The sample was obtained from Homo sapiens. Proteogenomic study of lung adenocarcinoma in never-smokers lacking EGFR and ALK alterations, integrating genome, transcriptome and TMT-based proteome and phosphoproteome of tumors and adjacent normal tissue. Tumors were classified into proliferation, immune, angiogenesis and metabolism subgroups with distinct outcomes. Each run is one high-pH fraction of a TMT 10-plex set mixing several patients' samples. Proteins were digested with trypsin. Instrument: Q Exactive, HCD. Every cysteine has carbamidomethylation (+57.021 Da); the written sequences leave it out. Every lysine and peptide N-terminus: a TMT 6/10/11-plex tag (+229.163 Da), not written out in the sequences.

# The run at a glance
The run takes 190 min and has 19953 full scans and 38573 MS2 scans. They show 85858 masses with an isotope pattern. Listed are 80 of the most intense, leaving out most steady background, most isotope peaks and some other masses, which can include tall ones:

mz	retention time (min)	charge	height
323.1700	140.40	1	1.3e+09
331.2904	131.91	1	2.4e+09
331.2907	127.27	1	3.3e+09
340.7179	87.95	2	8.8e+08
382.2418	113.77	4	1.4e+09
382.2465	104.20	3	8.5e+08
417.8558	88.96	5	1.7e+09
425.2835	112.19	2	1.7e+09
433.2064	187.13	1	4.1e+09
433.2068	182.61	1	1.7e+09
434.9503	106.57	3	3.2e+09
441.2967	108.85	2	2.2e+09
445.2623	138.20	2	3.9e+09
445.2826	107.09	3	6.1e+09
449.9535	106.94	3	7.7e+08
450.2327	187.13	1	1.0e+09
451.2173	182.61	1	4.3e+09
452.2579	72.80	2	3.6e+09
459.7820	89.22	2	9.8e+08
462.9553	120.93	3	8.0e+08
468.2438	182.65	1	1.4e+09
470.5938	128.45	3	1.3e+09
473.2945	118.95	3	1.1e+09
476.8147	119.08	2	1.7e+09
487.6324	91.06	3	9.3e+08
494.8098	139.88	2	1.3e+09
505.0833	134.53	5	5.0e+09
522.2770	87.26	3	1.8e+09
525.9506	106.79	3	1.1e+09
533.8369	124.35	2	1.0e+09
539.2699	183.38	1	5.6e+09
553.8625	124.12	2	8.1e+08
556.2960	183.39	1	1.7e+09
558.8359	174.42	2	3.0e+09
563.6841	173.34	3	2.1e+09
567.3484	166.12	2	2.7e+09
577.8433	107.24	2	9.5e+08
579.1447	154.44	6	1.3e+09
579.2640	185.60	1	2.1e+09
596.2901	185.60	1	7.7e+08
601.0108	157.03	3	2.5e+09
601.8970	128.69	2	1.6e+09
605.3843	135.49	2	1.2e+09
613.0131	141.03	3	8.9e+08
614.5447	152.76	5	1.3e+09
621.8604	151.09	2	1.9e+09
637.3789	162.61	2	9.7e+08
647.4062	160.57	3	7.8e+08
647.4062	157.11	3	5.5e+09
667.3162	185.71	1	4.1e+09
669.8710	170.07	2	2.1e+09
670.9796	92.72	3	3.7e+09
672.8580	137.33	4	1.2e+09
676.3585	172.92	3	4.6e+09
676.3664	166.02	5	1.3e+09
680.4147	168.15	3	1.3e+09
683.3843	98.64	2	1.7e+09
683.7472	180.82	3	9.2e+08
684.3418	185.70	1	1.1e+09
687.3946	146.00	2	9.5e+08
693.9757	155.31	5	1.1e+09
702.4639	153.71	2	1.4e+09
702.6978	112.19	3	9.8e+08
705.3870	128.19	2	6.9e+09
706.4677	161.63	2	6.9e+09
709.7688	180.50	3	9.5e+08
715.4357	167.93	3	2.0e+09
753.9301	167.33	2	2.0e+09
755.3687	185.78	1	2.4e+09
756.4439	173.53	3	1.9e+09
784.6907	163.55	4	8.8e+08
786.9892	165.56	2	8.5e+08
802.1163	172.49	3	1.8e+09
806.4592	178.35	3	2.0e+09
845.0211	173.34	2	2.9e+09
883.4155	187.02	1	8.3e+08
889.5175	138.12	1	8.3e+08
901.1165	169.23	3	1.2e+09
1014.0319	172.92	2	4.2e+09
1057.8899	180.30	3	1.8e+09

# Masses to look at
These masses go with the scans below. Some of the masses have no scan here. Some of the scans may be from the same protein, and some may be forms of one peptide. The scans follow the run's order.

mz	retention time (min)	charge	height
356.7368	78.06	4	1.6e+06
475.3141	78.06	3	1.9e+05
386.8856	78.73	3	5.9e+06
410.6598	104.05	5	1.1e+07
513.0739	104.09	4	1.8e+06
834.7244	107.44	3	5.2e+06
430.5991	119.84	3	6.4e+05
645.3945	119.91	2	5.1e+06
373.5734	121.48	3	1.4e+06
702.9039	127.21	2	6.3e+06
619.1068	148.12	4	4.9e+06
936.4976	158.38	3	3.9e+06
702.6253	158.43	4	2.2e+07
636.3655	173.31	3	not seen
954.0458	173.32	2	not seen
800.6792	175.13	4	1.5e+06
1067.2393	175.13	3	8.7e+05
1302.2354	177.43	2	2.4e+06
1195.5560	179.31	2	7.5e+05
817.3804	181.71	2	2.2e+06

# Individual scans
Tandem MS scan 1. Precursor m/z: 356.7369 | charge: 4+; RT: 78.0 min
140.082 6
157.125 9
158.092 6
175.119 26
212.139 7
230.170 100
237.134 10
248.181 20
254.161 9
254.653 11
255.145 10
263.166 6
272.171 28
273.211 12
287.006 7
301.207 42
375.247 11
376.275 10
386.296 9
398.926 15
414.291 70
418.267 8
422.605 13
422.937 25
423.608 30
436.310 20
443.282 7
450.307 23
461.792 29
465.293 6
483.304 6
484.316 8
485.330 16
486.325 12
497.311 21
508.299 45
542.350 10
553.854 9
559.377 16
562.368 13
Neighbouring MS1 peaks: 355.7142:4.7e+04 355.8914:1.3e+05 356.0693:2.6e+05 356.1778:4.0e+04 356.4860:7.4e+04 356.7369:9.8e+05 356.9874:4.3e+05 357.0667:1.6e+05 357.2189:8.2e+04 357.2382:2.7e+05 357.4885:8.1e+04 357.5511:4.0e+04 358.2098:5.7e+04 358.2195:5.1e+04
What each peak is:
230.170 tag ion
414.291 b2
508.299 y4-NH3
301.207 b1
461.792 y6-NH3++
272.171 y2
175.119 y1
450.307 b5++
497.311 y7-NH3++
485.330 b3
562.368 y8++
273.211 a1
486.325 int AGK
375.247 y8+++
254.653 y4-NH3++
542.350 b4
255.145 y2-NH3
553.854 y8-NH3++
386.296 a2
254.161 y2-H2O
263.166 y4++
158.092 y1-NH3
Suggested sequence: ALAGKPRPR, confident, 99%

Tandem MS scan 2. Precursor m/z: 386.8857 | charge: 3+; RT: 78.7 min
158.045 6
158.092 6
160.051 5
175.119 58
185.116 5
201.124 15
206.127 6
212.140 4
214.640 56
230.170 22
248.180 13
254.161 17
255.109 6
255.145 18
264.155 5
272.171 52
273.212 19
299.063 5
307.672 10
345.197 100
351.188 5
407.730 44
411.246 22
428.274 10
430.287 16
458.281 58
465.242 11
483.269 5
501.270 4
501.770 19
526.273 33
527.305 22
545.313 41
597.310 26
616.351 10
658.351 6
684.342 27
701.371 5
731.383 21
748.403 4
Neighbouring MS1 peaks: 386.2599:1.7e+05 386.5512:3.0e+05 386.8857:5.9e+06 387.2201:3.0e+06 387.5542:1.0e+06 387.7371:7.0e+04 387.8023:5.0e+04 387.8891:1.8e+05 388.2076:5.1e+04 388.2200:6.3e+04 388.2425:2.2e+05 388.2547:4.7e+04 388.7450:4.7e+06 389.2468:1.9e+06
What each peak is:
345.197 b1
458.281 b2
175.119 y1
214.640 y3++
272.171 y2
407.730 y7++
545.313 b3
526.273 y4-NH3
684.342 y6-NH3
597.310 y5-NH3
411.246 y3-NH3
230.170 tag ion
527.305 b3-H2O
731.383 b5
255.145 y2-NH3
254.161 y2-H2O
430.287 a2
201.124 int LS
616.351 b4
307.672 y5++
428.274 y3
206.127 y3-NH3++
158.092 y1-NH3
351.188 y6++
701.371 y6
Suggested sequence: DLSADRPR, confident, 99%

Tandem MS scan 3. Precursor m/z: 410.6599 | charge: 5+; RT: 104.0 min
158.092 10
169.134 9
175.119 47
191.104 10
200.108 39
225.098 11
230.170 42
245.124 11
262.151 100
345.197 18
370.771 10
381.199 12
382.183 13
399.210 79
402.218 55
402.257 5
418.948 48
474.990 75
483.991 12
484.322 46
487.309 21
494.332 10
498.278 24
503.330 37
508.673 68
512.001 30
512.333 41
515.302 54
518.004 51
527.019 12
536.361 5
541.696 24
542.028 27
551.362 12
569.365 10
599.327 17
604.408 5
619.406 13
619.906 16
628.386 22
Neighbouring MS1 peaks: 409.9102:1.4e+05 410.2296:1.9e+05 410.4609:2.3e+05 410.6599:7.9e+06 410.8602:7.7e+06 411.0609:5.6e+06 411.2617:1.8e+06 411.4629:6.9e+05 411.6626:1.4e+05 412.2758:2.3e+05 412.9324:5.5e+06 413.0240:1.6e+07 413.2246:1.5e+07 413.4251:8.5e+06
What each peak is:
262.151 y2
399.210 y3
402.218 b2
515.302 b3
518.004 b10+++
418.948 b7+++
175.119 y1
484.322 b9+++
230.170 tag ion
512.333 y11+++
200.108 y3++
498.278 y4
628.386 b4
487.309 a3
345.197 b1
599.327 y5
619.906 b7-NH3++ 13C
382.183 y3-NH3
619.406 b7-NH3++
381.199 y3-H2O
225.098 int HS
245.124 y2-NH3
191.104 y3-H2O++
158.092 y1-NH3
Suggested sequence: DGLIIRKPVTVHSR, confident, 99%

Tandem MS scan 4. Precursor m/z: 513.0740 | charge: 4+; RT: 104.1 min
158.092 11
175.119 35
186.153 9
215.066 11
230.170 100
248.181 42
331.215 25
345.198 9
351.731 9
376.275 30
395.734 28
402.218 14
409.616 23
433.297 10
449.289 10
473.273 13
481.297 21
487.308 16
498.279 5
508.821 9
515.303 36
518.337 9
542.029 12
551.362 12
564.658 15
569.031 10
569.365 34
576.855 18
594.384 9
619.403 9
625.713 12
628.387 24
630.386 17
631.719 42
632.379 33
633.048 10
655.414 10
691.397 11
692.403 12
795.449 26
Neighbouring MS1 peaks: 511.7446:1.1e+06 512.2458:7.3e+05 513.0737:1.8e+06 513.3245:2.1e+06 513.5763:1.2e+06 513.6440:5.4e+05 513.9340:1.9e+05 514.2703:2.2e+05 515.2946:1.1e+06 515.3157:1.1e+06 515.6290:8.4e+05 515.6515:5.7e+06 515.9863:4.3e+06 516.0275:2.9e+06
Same neutral mass as scan 3, in a different charge state and at about the same time. Recurring here: scan 3's b1, b2, b3, b4, y1 and y4.
What each peak is:
230.170 tag ion
515.303 b3
175.119 y1
795.449 y7
628.387 b4
576.855 y8++
487.308 a3
402.218 b2
158.092 y1-NH3
449.289 b6++
569.031 y13+++
508.821 precursor-NH3++++
345.198 b1
619.403 b7-NH3++
498.279 y4
Suggested sequence: DGLIIRKPVTVHSR, confident, 99%

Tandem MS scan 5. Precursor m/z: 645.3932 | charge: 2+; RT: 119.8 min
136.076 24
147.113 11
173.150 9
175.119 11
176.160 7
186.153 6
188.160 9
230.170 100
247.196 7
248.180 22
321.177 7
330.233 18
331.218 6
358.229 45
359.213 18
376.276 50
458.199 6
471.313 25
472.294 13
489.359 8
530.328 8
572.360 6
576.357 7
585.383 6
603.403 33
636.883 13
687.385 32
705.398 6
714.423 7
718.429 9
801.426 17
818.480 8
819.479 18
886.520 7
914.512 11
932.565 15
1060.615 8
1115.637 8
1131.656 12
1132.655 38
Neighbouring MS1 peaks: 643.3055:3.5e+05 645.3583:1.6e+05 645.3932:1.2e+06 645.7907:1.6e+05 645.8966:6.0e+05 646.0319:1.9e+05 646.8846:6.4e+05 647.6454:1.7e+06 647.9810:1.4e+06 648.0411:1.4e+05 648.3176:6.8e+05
What each peak is:
230.170 tag ion
376.276 y1
358.229 b1
603.403 y3
687.385 b4
471.313 b2
330.233 a1
819.479 y5
801.426 b5
932.565 y6
636.883 precursor-NH3++
914.512 b6
718.429 y4
489.359 y2
886.520 a6
572.360 b3
Suggested sequence: QLTDNLK, confident, 99%

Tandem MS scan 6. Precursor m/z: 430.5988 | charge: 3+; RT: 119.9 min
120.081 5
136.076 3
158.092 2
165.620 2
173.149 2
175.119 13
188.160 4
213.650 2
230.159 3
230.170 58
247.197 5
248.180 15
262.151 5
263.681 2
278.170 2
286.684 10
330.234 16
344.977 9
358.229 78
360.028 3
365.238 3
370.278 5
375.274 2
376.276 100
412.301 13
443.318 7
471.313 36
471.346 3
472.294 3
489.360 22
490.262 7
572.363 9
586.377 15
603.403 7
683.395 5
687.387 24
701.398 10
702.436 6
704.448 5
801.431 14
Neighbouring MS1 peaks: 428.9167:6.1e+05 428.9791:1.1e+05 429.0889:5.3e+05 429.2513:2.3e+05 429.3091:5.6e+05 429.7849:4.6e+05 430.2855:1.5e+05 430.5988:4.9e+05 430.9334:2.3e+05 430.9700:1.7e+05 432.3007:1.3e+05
The same neutral mass as scan 5, in a different charge state and at about the same time. The peaks in common include that scan's b1, b2, b3, b4, b5, y1, y2 and y3.
What each peak is:
376.276 y1
358.229 b1
230.170 tag ion
471.313 b2
687.387 b4
489.360 y2
330.234 a1
586.377 y3-NH3
801.431 b5
701.398 y4-NH3
572.363 b3
443.318 a2
603.403 y3
471.346 y2-H2O
Suggested sequence: QLTDNLK, confident, 99%

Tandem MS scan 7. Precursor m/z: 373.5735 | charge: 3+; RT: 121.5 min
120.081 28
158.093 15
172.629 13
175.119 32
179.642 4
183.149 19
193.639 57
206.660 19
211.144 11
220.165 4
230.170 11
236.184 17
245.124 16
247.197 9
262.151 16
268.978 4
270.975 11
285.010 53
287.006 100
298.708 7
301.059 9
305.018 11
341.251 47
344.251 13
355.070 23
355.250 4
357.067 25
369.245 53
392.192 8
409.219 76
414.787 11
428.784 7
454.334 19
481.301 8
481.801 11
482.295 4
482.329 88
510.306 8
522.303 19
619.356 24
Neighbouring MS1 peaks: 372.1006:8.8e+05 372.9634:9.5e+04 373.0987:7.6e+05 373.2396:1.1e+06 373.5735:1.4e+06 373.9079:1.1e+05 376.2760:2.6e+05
What each peak is:
482.329 b2-NH3
409.219 y3
193.639 b1++
175.119 y1
120.081 F immonium
619.356 y5
522.303 y4
183.149 int LP-CO
262.151 y2
245.124 y2-NH3
158.093 y1-NH3
230.170 tag ion
211.144 int LP
392.192 y3-NH3
428.784 b5++
298.708 b3++
355.250 b4++
Suggested sequence: RLPIFSR as its M+1 isotope, doubtful, 35% or RIPLFSR as its M+1 isotope, doubtful, 30% or RLPLFSR as its M+1 isotope, doubtful, 30%

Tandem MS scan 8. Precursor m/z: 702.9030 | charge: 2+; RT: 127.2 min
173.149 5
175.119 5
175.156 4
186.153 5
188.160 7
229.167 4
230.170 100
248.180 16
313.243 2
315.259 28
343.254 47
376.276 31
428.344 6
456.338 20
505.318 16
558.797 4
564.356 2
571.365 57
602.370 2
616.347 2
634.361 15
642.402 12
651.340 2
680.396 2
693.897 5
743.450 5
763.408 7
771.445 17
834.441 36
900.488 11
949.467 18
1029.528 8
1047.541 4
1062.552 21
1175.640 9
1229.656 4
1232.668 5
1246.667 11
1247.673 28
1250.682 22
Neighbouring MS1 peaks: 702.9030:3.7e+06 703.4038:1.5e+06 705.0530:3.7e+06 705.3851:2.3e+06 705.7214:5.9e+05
What each peak is:
230.170 tag ion
571.365 b3
343.254 b1
834.441 y5
376.276 y1
315.259 a1
1062.552 y7
456.338 b2
949.467 y6
771.445 b5
505.318 y2
634.361 y3
642.402 b4
900.488 b6
1029.528 b7
763.408 y4
428.344 a2
743.450 a5
693.897 precursor-H2O++
616.347 y3-H2O
Suggested sequence: LIDAEEEK, confident, 99%

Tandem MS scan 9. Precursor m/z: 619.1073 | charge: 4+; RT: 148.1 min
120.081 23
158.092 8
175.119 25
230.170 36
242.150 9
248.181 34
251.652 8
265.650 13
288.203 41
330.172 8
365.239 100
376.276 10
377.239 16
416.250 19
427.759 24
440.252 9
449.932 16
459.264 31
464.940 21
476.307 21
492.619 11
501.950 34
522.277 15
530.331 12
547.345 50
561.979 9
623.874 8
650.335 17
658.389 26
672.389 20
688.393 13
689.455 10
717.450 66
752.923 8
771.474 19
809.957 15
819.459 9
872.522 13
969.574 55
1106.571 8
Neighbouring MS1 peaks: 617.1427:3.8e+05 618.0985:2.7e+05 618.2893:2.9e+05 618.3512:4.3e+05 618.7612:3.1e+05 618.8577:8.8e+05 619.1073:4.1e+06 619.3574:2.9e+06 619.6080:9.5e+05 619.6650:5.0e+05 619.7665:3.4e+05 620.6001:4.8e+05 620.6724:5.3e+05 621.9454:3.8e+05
What each peak is: no assignments
Suggested sequence: none found

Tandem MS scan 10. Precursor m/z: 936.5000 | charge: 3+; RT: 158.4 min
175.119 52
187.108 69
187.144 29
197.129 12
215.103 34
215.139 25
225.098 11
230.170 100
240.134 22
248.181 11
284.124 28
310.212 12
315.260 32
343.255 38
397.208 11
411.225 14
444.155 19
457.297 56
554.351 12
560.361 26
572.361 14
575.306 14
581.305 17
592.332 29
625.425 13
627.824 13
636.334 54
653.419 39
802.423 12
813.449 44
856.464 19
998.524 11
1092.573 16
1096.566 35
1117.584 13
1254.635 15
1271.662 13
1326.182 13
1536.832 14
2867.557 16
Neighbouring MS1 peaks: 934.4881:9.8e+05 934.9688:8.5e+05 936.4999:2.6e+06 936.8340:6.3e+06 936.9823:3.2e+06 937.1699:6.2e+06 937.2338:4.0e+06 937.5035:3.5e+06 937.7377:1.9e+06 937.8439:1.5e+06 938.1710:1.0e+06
What each peak is:
230.170 tag ion
187.108 int VD-CO
457.297 b2
636.334 y10++
175.119 y1
813.449 b5
653.419 b4
343.255 b1
1096.566 b8
215.103 int VD
315.260 a1
592.332 y4
284.124 int PAD
856.464 y14++
444.155 int CPAD
1254.635 y10-NH3
1536.832 b12
575.306 y4-NH3
625.425 a4
1271.662 y10
627.824 y10-NH3++
1117.584 y9-NH3
554.351 b3
197.129 int PV
397.208 int PADL
225.098 int HS
Suggested sequence: INPVCPADLVIDHSIQVDFNRR, fairly confident, 90%

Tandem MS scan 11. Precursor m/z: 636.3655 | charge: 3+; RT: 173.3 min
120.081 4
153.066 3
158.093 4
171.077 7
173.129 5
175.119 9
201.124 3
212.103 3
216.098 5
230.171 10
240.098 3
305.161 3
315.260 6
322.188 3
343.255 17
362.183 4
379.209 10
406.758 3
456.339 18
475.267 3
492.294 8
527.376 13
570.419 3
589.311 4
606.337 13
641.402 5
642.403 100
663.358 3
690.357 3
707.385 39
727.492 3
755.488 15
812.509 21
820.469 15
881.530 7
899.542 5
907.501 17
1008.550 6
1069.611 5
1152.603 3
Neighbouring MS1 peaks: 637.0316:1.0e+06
What each peak is:
642.403 b4
707.385 y6
812.509 b6
456.339 b2
907.501 y8
343.255 b1
820.469 y7
755.488 b5
527.376 b3
606.337 y5
230.171 tag ion
379.209 y3
175.119 y1
492.294 y4
881.530 b7-H2O
315.260 a1
1008.550 y9
216.098 int TN
173.129 int SI-CO
899.542 b7
1069.611 b9-H2O
362.183 y3-NH3
120.081 F immonium
589.311 y5-NH3
158.093 y1-NH3
475.267 y4-NH3
305.161 y2-NH3
201.124 int SI
322.188 y2
727.492 a5
1152.603 y11
690.357 y6-NH3
Suggested sequence: LIADLGSTSITNLGFR, confident, 99%

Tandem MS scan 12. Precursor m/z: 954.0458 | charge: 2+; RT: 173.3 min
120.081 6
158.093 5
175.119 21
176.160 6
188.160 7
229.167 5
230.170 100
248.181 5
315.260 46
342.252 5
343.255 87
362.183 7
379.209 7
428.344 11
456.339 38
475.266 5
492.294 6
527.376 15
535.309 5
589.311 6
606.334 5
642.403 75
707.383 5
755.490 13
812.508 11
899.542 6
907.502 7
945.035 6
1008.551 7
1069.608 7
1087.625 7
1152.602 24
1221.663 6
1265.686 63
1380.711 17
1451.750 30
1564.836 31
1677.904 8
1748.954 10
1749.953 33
Same neutral mass as scan 11, in a different charge state and at about the same time. Recurring here: that scan's y1, y3, y4, y5, y6, y8, y9 and y11.
What each peak is:
230.170 tag ion
343.255 b1
642.403 b4
1265.686 y12
315.260 a1
456.339 b2
1564.836 y15
1451.750 y14
1152.602 y11
175.119 y1
1380.711 y13
527.376 b3
755.490 b5
812.508 b6
428.344 a2
907.502 y8
1069.608 b9-H2O
362.183 y3-NH3
379.209 y3
1087.625 b9
1008.551 y9
899.542 b7
120.081 F immonium
589.311 y5-NH3
492.294 y4
945.035 precursor-H2O++
158.093 y1-NH3
707.383 y6
606.334 y5
475.266 y4-NH3
Suggested sequence: LIADLGSTSITNLGFR, confident, 99%

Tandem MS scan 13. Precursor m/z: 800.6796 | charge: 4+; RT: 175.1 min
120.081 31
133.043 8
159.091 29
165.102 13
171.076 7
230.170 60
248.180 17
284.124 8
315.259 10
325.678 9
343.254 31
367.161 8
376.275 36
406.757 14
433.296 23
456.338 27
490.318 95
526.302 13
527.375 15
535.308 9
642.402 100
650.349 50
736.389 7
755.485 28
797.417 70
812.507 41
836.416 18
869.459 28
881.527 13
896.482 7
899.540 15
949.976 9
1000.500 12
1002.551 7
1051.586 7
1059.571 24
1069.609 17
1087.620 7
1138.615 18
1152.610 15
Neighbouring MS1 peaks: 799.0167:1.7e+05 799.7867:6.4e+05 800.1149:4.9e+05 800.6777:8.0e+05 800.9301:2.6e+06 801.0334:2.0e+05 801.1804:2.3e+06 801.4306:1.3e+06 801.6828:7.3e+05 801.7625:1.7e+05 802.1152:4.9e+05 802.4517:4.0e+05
Against scan 12, the neutral mass is about 1292.61 Da heavier. Shared peaks include scan 12's b1, b2, b3, b4, b5, b6, b7 and b9.
What each peak is:
642.402 b4
490.318 y3
797.417 y5
230.170 tag ion
650.349 y4
812.507 b6
376.275 y1
120.081 F immonium
343.254 b1
159.091 W immonium
755.485 b5
456.338 b2
1059.571 b18++
433.296 y2
836.416 y12++
1069.609 b9-H2O
1152.610 b19++
899.540 b7
527.375 b3
881.527 b7-H2O
1000.500 y15++
315.259 a1
325.678 y4++
949.976 y14++
133.043 C(cam) immonium
1002.551 b17++
1087.620 b9
896.482 y6
Suggested sequence: LIADLGSTSITNLGFRDNWVFCGGK, confident, 99%

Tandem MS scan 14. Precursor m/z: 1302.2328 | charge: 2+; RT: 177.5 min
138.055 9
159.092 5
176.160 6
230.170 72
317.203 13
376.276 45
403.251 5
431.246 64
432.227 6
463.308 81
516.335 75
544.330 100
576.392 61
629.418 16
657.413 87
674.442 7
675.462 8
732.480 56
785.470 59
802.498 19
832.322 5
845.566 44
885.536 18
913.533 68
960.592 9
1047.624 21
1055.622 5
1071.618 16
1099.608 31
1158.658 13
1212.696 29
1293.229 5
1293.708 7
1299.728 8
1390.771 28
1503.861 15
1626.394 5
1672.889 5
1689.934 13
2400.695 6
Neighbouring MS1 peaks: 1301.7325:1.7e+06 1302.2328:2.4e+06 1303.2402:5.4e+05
What each peak is:
544.330 b3
657.413 b4
463.308 y2
516.335 a3
230.170 tag ion
913.533 b6
431.246 b2
576.392 y3
785.470 b5
732.480 y5
376.276 y1
845.566 y6
1099.608 b7
1212.696 b8
1390.771 y11
1047.624 y8
885.536 a6
1071.618 a7
629.418 a4
1503.861 y12
1158.658 y9-NH3
317.203 b1
1689.934 y13
960.592 y7
1299.728 b9
675.462 y4
1293.229 precursor-NH3++
159.092 W immonium
403.251 a2
Suggested sequence: SNLIQQWLSQQSDLGVISK as its M+1 isotope, confident, 99%

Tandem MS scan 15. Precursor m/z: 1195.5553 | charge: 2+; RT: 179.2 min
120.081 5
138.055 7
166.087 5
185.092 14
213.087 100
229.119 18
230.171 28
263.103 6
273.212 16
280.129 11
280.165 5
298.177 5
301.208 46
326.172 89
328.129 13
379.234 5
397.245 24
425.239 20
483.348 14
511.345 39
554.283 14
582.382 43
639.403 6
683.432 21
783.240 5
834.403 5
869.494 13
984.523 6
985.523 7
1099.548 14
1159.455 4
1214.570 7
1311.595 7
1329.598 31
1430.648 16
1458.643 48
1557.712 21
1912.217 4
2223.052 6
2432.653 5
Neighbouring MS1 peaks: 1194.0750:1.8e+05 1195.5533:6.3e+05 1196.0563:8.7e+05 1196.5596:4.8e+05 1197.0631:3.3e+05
What each peak is:
213.087 int PD
326.172 int EVP
1458.643 b12
301.208 b1
582.382 b4
511.345 b3
1329.598 b11
230.171 tag ion
1557.712 b13
683.432 b5
425.239 int VPDL
229.119 int EV
273.212 a1
1430.648 a12
185.092 int PD-CO
1099.548 b9
483.348 a3
554.283 int PDLVE
869.494 b7
280.129 y2
1311.595 b11-H2O
1214.570 b10
985.523 b8 13C
263.103 y2-NH3
984.523 b8
166.087 y1
120.081 F immonium
Suggested sequence: APLATGEDDDDEVPDLVENF, confident, 99%

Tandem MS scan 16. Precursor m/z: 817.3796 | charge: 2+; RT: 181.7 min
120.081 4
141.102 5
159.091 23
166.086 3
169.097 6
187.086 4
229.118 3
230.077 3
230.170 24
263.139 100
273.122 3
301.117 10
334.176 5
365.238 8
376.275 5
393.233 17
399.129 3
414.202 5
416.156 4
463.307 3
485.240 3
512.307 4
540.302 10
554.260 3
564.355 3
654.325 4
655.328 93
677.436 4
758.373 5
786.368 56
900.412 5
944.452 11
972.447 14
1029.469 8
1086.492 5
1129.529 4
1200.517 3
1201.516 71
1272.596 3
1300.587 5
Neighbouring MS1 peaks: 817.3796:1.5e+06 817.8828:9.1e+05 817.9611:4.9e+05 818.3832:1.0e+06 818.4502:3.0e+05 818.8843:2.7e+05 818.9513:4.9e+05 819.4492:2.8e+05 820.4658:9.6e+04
What each peak is:
263.139 y2
655.328 b3
1201.516 b8
786.368 b4
230.170 tag ion
159.091 W immonium
393.233 b1
972.447 b5
944.452 a5
540.302 b2
365.238 a1
1029.469 b6
169.097 int AP
758.373 a4
1300.587 b9
334.176 y3
1086.492 b7
141.102 int AP-CO
120.081 F immonium
416.156 int WGGD
512.307 a2
1272.596 a9
230.077 int GGD
166.086 y1
Suggested sequence: YFDMWGGDVAPF, confident, 99%

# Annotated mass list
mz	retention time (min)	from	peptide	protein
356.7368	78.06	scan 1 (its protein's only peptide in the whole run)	ALAGKPRPR	TMEM161A (rests on one peptide)
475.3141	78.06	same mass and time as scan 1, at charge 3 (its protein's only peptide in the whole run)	ALAGKPRPR	TMEM161A (rests on one peptide)
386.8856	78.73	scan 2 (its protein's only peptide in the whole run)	DLSADRPR	ZFP36L1 (rests on one peptide)
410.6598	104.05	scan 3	DGLIIRKPVTVHSR	RPL19
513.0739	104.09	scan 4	DGLIIRKPVTVHSR	RPL19
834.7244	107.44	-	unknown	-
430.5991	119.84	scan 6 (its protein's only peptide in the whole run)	QLTDNLK	CD109 (rests on one peptide)
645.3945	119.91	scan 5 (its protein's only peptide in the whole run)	QLTDNLK	CD109 (rests on one peptide)
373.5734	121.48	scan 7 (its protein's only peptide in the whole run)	RLPIFSR as its M+1 isotope (I or L uncertain)	ZFP36L1 (or a close relative) (rests on one peptide)
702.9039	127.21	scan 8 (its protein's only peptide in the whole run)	LIDAEEEK	RABGAP1 (rests on one peptide)
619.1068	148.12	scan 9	unknown	-
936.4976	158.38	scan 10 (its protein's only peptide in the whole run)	INPVCPADLVIDHSIQVDFNRR	ACO1 (rests on one peptide)
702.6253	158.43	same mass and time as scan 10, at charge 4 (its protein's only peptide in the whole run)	INPVCPADLVIDHSIQVDFNRR	ACO1 (rests on one peptide)
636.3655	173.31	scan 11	LIADLGSTSITNLGFR	FAM3C
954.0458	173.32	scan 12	LIADLGSTSITNLGFR	FAM3C
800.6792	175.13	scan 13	LIADLGSTSITNLGFRDNWVFCGGK	FAM3C
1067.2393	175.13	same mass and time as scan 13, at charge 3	LIADLGSTSITNLGFRDNWVFCGGK	FAM3C
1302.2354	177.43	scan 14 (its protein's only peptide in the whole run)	SNLIQQWLSQQSDLGVISK as its M+1 isotope	CD109 (rests on one peptide)
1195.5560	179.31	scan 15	APLATGEDDDDEVPDLVENF	BTF3
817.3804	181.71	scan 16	YFDMWGGDVAPF	FAM3C

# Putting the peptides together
- Scans 2 and 7: 2 peptides of mRNA decay activator protein ZFP36L1 (ZFP36L1, Q07352). These scans cover residues 190-197 and 326-332 of its 338 residues. 1 of the peptides could also come from a close relative.
- Scans 5, 6 and 14: 2 peptides of CD109 antigen (CD109, Q6YHK3). These scans cover residues 173-191 and 944-950 of its 1445 residues.
- Scans 11, 12, 13 and 16: 3 peptides of Protein FAM3C (FAM3C, Q92520). These scans cover residues 121-132 and 164-188 of its 227 residues.